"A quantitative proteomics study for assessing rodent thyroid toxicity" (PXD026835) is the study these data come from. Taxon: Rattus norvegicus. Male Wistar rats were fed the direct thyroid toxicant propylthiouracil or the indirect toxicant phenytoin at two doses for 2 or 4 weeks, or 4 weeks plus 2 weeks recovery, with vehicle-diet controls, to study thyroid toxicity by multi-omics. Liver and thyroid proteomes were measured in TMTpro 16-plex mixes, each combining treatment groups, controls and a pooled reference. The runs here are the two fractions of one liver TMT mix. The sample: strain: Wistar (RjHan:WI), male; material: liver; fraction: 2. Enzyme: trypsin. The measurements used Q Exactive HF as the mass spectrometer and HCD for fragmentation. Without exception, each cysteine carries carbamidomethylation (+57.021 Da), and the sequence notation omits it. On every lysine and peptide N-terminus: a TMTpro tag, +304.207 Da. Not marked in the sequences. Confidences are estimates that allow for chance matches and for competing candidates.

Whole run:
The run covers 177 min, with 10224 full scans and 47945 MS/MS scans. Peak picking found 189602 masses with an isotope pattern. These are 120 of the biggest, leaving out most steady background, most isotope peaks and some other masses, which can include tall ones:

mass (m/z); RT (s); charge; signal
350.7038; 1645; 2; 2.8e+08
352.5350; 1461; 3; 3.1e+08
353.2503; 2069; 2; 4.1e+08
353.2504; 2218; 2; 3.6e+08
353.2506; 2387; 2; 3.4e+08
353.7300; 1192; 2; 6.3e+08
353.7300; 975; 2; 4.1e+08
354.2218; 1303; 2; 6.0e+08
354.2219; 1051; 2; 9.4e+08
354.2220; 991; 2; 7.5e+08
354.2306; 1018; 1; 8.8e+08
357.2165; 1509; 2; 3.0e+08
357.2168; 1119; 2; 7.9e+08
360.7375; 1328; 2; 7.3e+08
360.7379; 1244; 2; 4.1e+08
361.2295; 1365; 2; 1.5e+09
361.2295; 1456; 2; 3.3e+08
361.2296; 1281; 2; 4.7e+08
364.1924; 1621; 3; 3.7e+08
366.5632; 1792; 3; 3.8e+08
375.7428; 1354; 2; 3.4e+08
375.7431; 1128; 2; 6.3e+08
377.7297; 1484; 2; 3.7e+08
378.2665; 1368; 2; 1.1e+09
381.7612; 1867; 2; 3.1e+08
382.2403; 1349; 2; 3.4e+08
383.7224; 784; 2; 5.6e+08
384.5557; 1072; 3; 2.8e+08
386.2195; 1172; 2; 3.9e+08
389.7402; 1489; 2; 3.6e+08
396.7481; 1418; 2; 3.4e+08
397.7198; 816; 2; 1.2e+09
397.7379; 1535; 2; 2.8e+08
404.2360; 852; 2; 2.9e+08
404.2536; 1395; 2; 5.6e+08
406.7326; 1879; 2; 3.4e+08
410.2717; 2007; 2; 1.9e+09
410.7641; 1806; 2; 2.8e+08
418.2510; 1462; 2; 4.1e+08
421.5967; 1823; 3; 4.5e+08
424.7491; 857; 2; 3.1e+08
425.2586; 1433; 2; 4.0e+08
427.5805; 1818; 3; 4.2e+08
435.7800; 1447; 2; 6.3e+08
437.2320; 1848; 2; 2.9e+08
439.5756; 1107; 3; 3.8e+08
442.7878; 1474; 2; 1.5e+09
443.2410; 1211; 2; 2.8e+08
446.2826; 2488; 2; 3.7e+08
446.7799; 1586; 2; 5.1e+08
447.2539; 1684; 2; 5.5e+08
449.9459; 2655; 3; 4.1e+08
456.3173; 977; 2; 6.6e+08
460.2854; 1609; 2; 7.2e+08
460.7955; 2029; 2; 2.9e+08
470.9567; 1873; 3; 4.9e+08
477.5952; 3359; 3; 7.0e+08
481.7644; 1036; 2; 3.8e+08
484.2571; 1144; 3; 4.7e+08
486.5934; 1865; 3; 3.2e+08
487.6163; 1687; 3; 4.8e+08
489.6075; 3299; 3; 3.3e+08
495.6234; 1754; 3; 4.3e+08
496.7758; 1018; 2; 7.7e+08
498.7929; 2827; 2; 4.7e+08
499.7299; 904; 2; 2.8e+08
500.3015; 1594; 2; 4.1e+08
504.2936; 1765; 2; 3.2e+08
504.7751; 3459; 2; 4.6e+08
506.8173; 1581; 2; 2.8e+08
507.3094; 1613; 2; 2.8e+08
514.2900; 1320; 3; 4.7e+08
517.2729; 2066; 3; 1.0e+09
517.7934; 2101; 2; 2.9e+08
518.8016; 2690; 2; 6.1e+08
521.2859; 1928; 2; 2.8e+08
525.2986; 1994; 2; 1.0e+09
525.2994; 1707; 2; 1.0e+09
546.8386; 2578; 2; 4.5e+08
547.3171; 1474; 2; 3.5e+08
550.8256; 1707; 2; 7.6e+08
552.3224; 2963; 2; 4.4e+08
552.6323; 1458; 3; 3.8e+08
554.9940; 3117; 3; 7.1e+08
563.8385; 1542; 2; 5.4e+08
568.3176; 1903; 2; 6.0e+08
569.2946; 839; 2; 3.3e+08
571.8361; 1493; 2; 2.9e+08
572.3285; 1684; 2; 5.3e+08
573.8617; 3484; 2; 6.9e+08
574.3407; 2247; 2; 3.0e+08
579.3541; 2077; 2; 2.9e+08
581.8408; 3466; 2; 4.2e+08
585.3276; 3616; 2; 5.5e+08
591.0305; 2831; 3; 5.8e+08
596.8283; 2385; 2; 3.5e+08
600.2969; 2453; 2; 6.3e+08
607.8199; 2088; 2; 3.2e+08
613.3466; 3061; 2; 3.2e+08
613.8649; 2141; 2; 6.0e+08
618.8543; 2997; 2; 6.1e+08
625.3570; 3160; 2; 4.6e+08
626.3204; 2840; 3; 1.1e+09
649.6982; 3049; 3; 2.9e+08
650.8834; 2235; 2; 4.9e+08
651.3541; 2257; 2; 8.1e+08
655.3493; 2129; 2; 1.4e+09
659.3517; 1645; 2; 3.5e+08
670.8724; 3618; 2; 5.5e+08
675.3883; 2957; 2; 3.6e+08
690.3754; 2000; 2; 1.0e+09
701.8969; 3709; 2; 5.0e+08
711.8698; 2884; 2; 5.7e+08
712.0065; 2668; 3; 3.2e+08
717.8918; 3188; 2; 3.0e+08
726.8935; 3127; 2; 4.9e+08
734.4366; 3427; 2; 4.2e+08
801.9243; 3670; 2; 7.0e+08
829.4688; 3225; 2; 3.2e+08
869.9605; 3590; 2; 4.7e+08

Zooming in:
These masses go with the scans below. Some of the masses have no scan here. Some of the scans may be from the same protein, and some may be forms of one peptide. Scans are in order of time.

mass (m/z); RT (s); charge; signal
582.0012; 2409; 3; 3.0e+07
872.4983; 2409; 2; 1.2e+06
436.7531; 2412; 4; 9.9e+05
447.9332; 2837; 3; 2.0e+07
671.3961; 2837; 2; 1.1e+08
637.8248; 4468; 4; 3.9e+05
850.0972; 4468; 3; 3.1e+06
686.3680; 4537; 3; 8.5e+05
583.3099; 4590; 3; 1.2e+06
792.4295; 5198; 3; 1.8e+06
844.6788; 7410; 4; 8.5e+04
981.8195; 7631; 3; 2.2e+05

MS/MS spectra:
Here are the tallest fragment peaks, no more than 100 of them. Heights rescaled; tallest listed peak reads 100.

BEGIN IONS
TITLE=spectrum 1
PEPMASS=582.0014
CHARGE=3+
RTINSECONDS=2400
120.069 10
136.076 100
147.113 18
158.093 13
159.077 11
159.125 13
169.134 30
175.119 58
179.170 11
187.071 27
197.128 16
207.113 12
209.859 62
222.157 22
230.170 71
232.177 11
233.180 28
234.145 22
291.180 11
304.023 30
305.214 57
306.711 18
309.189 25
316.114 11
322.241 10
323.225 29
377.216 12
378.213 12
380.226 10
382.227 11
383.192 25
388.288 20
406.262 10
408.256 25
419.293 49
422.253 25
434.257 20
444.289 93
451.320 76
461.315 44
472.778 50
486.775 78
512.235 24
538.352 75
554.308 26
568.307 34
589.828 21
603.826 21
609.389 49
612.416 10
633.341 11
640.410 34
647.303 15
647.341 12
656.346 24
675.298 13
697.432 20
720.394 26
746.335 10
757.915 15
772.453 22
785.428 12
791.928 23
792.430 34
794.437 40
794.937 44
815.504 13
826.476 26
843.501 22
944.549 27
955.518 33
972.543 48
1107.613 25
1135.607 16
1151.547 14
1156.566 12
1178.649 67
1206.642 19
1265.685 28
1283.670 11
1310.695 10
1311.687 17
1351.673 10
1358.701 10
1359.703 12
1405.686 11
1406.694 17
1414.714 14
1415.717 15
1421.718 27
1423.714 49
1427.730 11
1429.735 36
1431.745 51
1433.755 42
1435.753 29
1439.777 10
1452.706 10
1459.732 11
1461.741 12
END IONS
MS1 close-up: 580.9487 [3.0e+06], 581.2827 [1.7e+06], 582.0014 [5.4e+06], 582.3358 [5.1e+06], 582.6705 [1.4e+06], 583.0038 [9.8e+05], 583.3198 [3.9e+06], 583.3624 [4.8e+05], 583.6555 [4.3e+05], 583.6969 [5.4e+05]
Peak labels: 451.320 is y1; 538.352 is y2; 609.389 is y3; 772.453 is y4; 1283.670 is y9; 461.315 is b1; 843.501 is b5; 422.253 is b5^2; 972.543 is b6; 486.775 is b6^2; 1135.607 is b7; 568.307 is b7^2; 1206.642 is b8; 603.826 is b8^2; 647.341 is b9^2; 378.213 is y4-NH3^2; 633.341 is y9-H2O^2; 640.410 is b3-NH3; 697.432 is b4-NH3; 826.476 is b5-NH3; 955.518 is b6-NH3; 815.504 is a5; 944.549 is a6; 1107.613 is a7; 1178.649 is a8; 316.114 is internal-GEE; 383.192 is internal-PVGE; 512.235 is internal-PVGEE; 675.298 is internal-PVGEEY; 136.076 is immonium Y; 305.214 is tag ion
Sequence: RPVGEEYASK
Probability correct: 0.99
From: Haloacid dehalogenase-like hydrolase domain-containing protein 3 (Hdhd3, A6J7V3)

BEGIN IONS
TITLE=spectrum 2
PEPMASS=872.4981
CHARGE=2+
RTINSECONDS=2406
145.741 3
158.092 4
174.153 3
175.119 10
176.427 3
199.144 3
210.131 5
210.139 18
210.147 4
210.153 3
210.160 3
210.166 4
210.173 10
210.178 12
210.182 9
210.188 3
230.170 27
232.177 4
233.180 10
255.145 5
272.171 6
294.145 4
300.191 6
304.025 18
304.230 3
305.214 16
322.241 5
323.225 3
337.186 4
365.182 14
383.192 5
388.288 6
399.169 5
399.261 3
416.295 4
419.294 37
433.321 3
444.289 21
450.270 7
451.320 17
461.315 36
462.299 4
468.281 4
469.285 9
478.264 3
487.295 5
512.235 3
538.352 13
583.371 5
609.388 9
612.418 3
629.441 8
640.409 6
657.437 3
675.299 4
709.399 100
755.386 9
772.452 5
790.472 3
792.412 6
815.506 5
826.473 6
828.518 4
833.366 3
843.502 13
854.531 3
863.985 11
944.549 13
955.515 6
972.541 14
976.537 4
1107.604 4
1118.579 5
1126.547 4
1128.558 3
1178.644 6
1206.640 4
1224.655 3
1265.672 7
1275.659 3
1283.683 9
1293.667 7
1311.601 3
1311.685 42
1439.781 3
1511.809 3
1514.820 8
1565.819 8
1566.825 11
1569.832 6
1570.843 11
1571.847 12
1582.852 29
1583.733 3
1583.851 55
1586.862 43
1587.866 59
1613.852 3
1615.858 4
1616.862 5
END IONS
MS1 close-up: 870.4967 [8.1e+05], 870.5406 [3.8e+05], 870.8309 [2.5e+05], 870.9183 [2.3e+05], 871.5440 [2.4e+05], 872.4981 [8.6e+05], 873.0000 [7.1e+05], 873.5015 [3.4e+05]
Same neutral mass as scan 1, at another charge and at about the same time. The peaks in common include scan 1's b5, b6, b8, y1, y2, y3, y4 and y9.
Peak labels: 451.320 is y1; 538.352 is y2; 609.388 is y3; 772.452 is y4; 1283.683 is y9; 461.315 is b1; 657.437 is b3; 843.502 is b5; 972.541 is b6; 1206.640 is b8; 1293.667 is b9; 1265.672 is y9-H2O; 640.409 is b3-NH3; 826.473 is b5-NH3; 955.515 is b6-NH3; 478.264 is b6-NH3^2; 1118.579 is b7-NH3; 1275.659 is b9-H2O; 433.321 is a1; 629.441 is a3; 815.506 is a5; 944.549 is a6; 1178.644 is a8; 863.985 is parent-NH3^2; 305.214 is tag ion
Sequence: RPVGEEYASK
Probability correct: 0.99
From: Haloacid dehalogenase-like hydrolase domain-containing protein 3 (Hdhd3, A6J7V3)

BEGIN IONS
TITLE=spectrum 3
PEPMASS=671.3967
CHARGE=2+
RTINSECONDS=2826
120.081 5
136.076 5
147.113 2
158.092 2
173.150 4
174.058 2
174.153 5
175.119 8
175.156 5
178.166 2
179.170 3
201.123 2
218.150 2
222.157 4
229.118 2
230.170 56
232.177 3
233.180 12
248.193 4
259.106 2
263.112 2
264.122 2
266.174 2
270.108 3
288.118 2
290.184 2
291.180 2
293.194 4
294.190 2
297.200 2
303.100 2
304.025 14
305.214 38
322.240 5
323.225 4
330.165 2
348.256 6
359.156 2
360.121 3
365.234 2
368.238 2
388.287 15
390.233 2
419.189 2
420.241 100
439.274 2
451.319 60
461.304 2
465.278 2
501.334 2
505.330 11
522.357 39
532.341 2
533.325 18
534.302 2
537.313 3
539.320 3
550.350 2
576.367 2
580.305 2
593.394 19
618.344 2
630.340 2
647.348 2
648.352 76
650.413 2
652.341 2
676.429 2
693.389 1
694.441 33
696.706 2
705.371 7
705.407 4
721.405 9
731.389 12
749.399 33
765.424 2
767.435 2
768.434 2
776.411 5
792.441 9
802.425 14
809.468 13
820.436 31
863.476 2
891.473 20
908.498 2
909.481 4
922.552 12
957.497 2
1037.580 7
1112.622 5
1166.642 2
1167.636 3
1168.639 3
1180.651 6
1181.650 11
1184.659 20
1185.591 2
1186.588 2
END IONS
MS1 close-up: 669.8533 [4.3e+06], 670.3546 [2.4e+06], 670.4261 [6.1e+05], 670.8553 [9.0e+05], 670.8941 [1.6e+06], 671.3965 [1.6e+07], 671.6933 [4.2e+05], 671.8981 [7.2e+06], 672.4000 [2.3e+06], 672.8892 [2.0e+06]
Peak labels: 451.319 is y1; 522.357 is y2; 593.394 is y3; 694.441 is y4; 809.468 is y5; 922.552 is y6; 420.241 is b1; 533.325 is b2; 648.352 is b3; 749.399 is b4; 820.436 is b5; 891.473 is b6; 576.367 is y3-NH3; 676.429 is y4-H2O; 792.441 is y5-NH3; 630.340 is b3-H2O; 731.389 is b4-H2O; 802.425 is b5-H2O; 505.330 is a2; 721.405 is a4; 863.476 is a6; 201.123 is internal-ID-CO; 229.118 is internal-ID; 270.108 is internal-DTA-H2O; 288.118 is internal-DTA; 330.165 is internal-IDT; 359.156 is internal-DTAA; 305.214 is tag ion
Sequence: DIDTAAK
Probability correct: 0.99
From: ATP synthase F(0) complex subunit C1, mitochondrial (Atp5mc1, Q06645) (or a close relative)

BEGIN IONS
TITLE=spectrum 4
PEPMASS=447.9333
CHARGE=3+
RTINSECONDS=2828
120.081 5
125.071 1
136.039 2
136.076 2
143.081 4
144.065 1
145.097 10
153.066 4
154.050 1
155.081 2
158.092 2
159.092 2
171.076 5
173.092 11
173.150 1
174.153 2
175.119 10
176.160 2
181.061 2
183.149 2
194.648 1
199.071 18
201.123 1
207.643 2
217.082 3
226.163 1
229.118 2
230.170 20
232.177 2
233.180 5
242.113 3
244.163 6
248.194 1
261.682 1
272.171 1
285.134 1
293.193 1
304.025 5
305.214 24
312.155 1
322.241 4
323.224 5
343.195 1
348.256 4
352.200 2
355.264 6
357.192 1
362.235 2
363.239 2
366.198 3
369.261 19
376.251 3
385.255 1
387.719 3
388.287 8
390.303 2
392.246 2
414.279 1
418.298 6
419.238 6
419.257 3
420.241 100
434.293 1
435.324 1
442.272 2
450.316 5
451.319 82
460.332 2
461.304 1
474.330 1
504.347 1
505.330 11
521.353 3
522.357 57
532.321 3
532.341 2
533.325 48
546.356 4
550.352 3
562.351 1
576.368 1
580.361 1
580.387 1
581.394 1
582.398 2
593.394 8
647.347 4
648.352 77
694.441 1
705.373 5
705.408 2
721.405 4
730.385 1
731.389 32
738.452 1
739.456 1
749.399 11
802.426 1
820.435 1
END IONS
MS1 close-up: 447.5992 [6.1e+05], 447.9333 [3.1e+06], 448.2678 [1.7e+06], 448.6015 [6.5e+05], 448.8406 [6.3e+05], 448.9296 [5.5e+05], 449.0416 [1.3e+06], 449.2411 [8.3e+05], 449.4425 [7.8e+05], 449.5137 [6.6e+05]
Same neutral mass as scan 3, in a different charge state and at about the same time. Recurring here: that scan's b2, b3, b4, b5, y1, y2, y3 and y4.
Peak labels: 451.319 is y1; 226.163 is y1^2; 522.357 is y2; 261.682 is y2^2; 593.394 is y3; 694.441 is y4; 420.241 is b1; 533.325 is b2; 648.352 is b3; 749.399 is b4; 820.435 is b5; 434.293 is y1-NH3; 504.347 is y2-H2O; 576.368 is y3-NH3; 731.389 is b4-H2O; 802.426 is b5-H2O; 392.246 is a1; 505.330 is a2; 721.405 is a4; 143.081 is internal-AA; 145.097 is internal-TA-CO; 155.081 is internal-TA-H2O; 173.092 is internal-TA; 199.071 is internal-DT-H2O; 201.123 is internal-ID-CO; 217.082 is internal-DT; 229.118 is internal-ID; 305.214 is tag ion
Sequence: DIDTAAK
Probability correct: 0.99
From: ATP synthase F(0) complex subunit C1, mitochondrial (Atp5mc1, Q06645) (or a close relative)

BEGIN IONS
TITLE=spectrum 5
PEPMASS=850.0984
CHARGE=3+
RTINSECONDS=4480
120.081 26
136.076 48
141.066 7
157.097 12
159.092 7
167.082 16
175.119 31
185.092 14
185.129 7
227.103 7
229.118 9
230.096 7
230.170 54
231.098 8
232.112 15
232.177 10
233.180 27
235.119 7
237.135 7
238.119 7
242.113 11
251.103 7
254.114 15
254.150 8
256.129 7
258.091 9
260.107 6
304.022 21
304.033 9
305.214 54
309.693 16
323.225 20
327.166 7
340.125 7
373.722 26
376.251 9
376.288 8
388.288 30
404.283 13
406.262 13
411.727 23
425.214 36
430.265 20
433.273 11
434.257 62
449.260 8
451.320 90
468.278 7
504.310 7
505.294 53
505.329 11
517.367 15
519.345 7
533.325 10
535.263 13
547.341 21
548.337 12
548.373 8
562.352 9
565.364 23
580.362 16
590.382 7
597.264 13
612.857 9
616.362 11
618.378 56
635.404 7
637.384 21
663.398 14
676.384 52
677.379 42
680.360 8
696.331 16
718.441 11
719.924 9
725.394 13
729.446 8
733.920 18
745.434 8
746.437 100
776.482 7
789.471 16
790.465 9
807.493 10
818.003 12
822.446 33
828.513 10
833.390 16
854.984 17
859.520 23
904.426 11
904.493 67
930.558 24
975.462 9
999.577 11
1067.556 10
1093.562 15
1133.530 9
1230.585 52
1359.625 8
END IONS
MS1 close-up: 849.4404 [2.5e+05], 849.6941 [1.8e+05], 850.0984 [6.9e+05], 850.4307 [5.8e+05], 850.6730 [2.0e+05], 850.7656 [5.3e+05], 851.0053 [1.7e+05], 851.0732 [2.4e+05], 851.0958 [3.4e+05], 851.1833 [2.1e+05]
Peak labels: 175.119 is y1; 425.214 is y3; 597.264 is y5; 696.331 is y6; 833.390 is y7; 904.426 is y8; 975.462 is y9; 1133.530 is y11; 1230.585 is y12; 1359.625 is y13; 434.257 is b1; 505.294 is b2; 618.378 is b3; 746.437 is b4; 859.520 is b5; 930.558 is b6; 406.262 is a1; 590.382 is a3; 718.441 is a4; 238.119 is internal-PSA-H2O; 256.129 is internal-PSA; 327.166 is internal-PSAA; 535.263 is internal-PSAAAH; 136.076 is immonium Y; 305.214 is tag ion
Sequence: EALQLACVEPSAAAHVGDSYR
Probability correct: 0.99
From: Haloacid dehalogenase-like hydrolase domain-containing protein 3 (Hdhd3, A6J7V3)

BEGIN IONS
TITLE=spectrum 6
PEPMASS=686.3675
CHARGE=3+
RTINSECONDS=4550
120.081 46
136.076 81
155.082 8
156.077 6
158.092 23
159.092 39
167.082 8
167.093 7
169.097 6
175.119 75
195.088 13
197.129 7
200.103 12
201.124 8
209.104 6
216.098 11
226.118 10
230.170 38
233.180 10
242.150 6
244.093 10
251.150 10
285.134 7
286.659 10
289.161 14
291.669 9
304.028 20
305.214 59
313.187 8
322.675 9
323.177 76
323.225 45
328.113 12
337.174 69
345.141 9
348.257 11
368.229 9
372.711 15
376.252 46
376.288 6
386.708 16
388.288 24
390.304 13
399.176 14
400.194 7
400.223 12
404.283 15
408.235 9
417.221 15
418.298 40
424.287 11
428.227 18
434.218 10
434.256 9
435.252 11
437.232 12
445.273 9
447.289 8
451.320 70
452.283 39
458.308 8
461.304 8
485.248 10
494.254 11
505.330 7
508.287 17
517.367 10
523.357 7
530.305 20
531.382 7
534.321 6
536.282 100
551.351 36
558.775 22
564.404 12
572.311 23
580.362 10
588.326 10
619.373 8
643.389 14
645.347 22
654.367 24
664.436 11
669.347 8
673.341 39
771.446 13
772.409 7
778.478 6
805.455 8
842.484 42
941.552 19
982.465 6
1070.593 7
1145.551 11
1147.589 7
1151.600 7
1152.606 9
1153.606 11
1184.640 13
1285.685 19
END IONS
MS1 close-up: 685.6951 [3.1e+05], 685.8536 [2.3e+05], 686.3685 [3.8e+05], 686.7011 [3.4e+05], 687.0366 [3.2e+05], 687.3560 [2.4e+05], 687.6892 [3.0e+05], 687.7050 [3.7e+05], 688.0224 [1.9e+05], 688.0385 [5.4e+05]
Peak labels: 175.119 is y1; 289.161 is y3; 417.221 is y4; 530.305 is y5; 643.389 is y6; 771.446 is y7; 842.484 is y8; 941.552 is y9; 1070.593 is y10; 1184.640 is y11; 1285.685 is y12; 376.252 is b1; 536.282 is b2; 673.341 is b3; 337.174 is b3^2; 772.409 is b4; 386.708 is b4^2; 437.232 is b5^2; 494.254 is b6^2; 558.775 is b7^2; 158.092 is y1-NH3; 400.194 is y4-NH3; 428.227 is b5-H2O^2; 485.248 is b6-H2O^2; 348.257 is a1; 508.287 is a2; 645.347 is a3; 313.187 is internal-AQL; 345.141 is internal-TNE; 305.214 is tag ion
Sequence: ACHVTNEVAQLIQGGR
Probability correct: 0.99
From: Mitochondrial pyruvate carrier 1 (Mpc1, P63031)

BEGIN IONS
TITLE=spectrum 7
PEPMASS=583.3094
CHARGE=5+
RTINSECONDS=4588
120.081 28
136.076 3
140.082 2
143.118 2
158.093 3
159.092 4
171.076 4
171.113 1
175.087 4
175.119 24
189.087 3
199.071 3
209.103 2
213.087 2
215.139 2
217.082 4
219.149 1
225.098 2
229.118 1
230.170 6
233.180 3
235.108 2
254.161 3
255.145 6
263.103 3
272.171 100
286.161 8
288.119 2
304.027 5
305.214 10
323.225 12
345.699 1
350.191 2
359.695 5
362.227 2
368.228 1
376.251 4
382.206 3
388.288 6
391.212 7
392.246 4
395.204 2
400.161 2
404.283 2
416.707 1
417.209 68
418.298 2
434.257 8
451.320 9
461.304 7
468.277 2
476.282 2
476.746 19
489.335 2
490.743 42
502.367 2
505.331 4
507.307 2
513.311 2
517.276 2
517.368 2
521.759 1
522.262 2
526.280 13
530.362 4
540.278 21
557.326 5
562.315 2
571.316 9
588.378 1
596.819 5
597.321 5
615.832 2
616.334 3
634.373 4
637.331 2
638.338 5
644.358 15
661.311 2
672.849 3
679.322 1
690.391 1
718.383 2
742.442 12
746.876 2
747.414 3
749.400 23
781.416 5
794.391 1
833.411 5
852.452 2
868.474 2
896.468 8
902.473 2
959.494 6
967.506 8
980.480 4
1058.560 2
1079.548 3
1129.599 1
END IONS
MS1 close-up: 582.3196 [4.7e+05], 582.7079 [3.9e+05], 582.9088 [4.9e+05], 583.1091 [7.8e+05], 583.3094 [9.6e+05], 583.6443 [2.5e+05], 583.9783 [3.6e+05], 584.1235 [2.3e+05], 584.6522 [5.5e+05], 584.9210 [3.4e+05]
Peak labels: 175.119 is y1; 272.171 is y2; 507.307 is y6^2; 615.832 is y8^2; 434.257 is b1; 571.316 is b2; 286.161 is b2^2; 718.383 is b3; 359.695 is b3^2; 833.411 is b4; 417.209 is b4^2; 980.480 is b5; 490.743 is b5^2; 1079.548 is b6; 540.278 is b6^2; 596.819 is b7^2; 158.093 is y1-NH3; 254.161 is y2-H2O; 255.145 is y2-NH3; 638.338 is b8-H2O^2; 690.391 is a3; 143.118 is internal-AV-CO; 171.076 is internal-TS-H2O; 171.113 is internal-AV; 189.087 is internal-TS; 199.071 is internal-SE-H2O; 213.087 is internal-PD; 215.139 is internal-LT; 217.082 is internal-SE; 235.108 is internal-FD-CO; 263.103 is internal-FD; 288.119 is internal-SEA; 400.161 is internal-HFD; 502.367 is internal-PK-CO; 530.362 is internal-PK; 742.442 is internal-PKPD; 747.414 is internal-GCPK; 120.081 is immonium F; 305.214 is tag ion; 597.321 is b7^2 M+1; 616.334 is y8^2 M+1
Sequence: EHFDFVLTSEAVGCPKPDPR selected as M+3
Probability correct: 0.99
From: Haloacid dehalogenase-like hydrolase domain-containing protein 3 (Hdhd3, A6J7V3)

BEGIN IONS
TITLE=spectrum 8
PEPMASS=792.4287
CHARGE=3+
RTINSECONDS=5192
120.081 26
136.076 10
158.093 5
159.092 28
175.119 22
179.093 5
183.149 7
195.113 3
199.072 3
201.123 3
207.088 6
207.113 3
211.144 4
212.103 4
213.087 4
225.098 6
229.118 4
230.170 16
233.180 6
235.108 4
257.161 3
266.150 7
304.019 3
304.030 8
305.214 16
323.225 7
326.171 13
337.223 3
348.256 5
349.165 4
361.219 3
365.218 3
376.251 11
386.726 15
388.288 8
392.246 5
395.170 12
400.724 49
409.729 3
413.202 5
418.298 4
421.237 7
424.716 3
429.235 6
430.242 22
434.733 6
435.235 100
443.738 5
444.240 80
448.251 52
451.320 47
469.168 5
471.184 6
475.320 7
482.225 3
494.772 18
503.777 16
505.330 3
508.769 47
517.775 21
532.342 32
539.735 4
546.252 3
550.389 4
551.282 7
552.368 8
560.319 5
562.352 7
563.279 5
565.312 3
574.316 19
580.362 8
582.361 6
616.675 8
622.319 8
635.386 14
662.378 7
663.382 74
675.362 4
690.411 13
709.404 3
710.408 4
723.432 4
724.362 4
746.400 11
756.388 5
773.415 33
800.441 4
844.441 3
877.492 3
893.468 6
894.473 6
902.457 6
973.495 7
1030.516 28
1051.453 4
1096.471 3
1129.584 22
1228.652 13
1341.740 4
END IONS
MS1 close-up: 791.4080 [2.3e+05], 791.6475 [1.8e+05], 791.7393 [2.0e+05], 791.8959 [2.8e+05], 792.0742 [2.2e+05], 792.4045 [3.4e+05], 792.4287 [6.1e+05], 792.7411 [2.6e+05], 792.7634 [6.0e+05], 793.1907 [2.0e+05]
Peak labels: 175.119 is y1; 361.219 is y3; 448.251 is y4; 563.279 is y5; 773.415 is y7; 902.457 is y8; 973.495 is y9; 1030.516 is y10; 1129.584 is y11; 1228.652 is y12; 1341.740 is y13; 376.251 is b1; 475.320 is b2; 532.342 is b3; 663.382 is b4; 800.441 is b5; 400.724 is b5^2; 444.240 is b6^2; 517.775 is b7^2; 574.316 is b8^2; 158.093 is y1-NH3; 257.161 is y2-NH3; 430.242 is y4-H2O; 546.252 is y5-NH3; 756.388 is y7-NH3; 435.235 is b6-H2O^2; 508.769 is b7-H2O^2; 565.312 is b8-H2O^2; 348.256 is a1; 635.386 is a4; 183.149 is internal-PL-CO; 201.123 is internal-LD-CO; 207.088 is internal-HS-H2O; 207.113 is internal-SF-CO; 211.144 is internal-PL; 225.098 is internal-HS; 229.118 is internal-LD; 235.108 is internal-SF; 326.171 is internal-PLD; 413.202 is internal-PLDS; 120.081 is immonium F; 305.214 is tag ion
Sequence: AVGMHSFLVVGAEPLDSSVR
Probability correct: 0.99
From: Haloacid dehalogenase-like hydrolase domain-containing protein 3 (Hdhd3, A6J7V3)

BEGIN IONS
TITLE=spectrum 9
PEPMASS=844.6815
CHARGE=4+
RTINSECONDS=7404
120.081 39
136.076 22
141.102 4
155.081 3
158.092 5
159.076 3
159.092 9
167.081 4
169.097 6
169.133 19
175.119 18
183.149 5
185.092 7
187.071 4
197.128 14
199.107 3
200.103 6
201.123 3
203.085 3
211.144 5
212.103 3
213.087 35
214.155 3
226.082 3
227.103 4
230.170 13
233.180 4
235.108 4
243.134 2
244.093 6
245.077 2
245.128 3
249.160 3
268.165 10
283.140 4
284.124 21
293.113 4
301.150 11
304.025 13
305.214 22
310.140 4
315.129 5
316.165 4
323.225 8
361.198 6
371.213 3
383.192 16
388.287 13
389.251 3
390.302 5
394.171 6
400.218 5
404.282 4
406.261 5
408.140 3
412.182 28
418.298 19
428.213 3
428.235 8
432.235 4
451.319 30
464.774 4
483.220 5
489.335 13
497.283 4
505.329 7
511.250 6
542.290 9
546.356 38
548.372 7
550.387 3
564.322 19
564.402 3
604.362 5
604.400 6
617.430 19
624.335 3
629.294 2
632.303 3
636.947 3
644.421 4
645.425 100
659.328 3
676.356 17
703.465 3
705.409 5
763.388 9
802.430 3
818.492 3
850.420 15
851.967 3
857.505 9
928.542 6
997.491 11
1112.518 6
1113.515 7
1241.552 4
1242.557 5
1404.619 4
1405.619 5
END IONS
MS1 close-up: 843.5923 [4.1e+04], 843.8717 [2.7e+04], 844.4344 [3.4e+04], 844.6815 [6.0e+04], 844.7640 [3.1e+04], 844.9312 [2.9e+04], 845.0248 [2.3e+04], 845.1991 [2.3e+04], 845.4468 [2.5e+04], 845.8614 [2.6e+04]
Peak labels: 175.119 is y1; 361.198 is y2; 432.235 is y3; 676.356 is y5; 763.388 is y6; 850.420 is y7; 997.491 is y8; 1112.518 is y9; 1241.552 is y10; 1404.619 is y11; 418.298 is b1; 489.335 is b2; 546.356 is b3; 645.425 is b4; 857.505 is b6; 928.542 is b7; 158.092 is y1-NH3; 659.328 is y5-NH3; 390.302 is a1; 617.430 is a4; 141.102 is internal-AP-CO; 159.076 is internal-DA-CO; 167.081 is internal-SP-H2O; 169.097 is internal-AP; 169.133 is internal-VP-CO; 185.092 is internal-SP; 187.071 is internal-DA; 197.128 is internal-VP; 200.103 is internal-AQ; 213.087 is internal-PD; 235.108 is internal-FS; 244.093 is internal-DQ; 245.077 is internal-ED; 245.128 is internal-PF; 268.165 is internal-APV; 284.124 is internal-PDA; 293.113 is internal-YE; 315.129 is internal-DAQ; 316.165 is internal-PFA; 383.192 is internal-VPDA; 408.140 is internal-YED; 412.182 is internal-PDAQ; 428.213 is internal-ADQL; 483.220 is internal-PDAQA; 511.250 is internal-PVADQ; 624.335 is internal-PVADQL; 120.081 is immonium F; 136.076 is immonium Y; 159.092 is immonium W; 305.214 is tag ion; 1113.515 is y9 M+1; 1242.557 is y10 M+1; 1405.619 is y11 M+1
Sequence: LAGVPDAQAM(ox)APVADQLYEDFSSPFAWR selected as M+3
Probability correct: 0.85
Could also be: something unlisted (0.15)
From: Haloacid dehalogenase-like hydrolase domain-containing protein 3 (Hdhd3, A6J7V3)

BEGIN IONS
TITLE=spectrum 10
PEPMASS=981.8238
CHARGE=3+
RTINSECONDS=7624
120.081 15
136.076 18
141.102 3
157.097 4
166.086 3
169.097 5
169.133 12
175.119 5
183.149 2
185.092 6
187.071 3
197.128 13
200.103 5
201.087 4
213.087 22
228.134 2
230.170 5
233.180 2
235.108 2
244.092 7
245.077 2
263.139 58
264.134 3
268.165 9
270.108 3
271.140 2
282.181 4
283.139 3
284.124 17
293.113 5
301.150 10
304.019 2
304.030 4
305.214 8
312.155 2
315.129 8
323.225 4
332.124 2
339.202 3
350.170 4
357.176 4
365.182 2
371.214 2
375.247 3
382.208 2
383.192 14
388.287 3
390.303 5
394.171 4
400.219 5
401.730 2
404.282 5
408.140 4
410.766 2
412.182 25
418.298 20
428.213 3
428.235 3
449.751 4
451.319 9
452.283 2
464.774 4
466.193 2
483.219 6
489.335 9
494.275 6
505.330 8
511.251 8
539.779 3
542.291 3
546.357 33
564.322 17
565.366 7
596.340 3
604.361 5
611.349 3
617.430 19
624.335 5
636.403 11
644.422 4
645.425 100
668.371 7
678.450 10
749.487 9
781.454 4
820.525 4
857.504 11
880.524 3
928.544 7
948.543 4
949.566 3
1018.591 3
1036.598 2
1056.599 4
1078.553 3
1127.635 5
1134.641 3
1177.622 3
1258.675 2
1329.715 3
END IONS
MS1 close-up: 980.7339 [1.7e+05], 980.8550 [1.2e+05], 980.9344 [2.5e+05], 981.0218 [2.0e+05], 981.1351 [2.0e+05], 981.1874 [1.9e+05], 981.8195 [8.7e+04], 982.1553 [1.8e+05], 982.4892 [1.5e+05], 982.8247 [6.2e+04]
Peak labels: 166.086 is y1; 263.139 is y2; 350.170 is y3; 418.298 is b1; 489.335 is b2; 546.357 is b3; 645.425 is b4; 857.504 is b6; 928.544 is b7; 1056.599 is b8; 1127.635 is b9; 1258.675 is b10; 1329.715 is b11; 390.303 is a1; 617.430 is a4; 228.134 is internal-AGV; 268.165 is internal-APV; 271.140 is internal-AQA; 284.124 is internal-PDA; 312.155 is internal-VPD; 315.129 is internal-DAQ; 339.202 is internal-APVA; 357.176 is internal-DQL; 383.192 is internal-VPDA; 408.140 is internal-YED; 412.182 is internal-PDAQ; 428.213 is internal-ADQL; 483.219 is internal-PDAQA; 511.251 is internal-PVADQ; 624.335 is internal-PVADQL; 120.081 is immonium F; 136.076 is immonium Y; 305.214 is tag ion
Sequence: LAGVPDAQAMAPVADQLYEDFSSPF
Probability correct: 0.90
From: Haloacid dehalogenase-like hydrolase domain-containing protein 3 (Hdhd3, A6J7V3)

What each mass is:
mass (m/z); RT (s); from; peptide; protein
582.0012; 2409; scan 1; RPVGEEYASK; Hdhd3
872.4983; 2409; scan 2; RPVGEEYASK; Hdhd3
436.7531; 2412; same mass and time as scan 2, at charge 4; RPVGEEYASK; Hdhd3
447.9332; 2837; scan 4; DIDTAAK; Atp5mc1 (or a close relative)
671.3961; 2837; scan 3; DIDTAAK; Atp5mc1 (or a close relative)
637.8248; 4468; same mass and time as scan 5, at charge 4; EALQLACVEPSAAAHVGDSYR; Hdhd3
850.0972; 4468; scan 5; EALQLACVEPSAAAHVGDSYR; Hdhd3
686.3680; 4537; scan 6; ACHVTNEVAQLIQGGR; Mpc1
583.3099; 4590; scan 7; EHFDFVLTSEAVGCPKPDPR selected as M+3; Hdhd3
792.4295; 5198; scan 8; AVGMHSFLVVGAEPLDSSVR; Hdhd3
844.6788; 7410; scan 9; LAGVPDAQAM(ox)APVADQLYEDFSSPFAWR selected as M+3; Hdhd3
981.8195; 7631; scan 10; LAGVPDAQAMAPVADQLYEDFSSPF; Hdhd3

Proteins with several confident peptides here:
- Scans 1, 2, 5, 7, 8, 9 and 10: 6 peptides of Haloacid dehalogenase-like hydrolase domain-containing protein 3 (Hdhd3, A6J7V3). These scans cover residues 23-32, 85-112, 152-171, 175-195 and 203-222 of its 251 residues.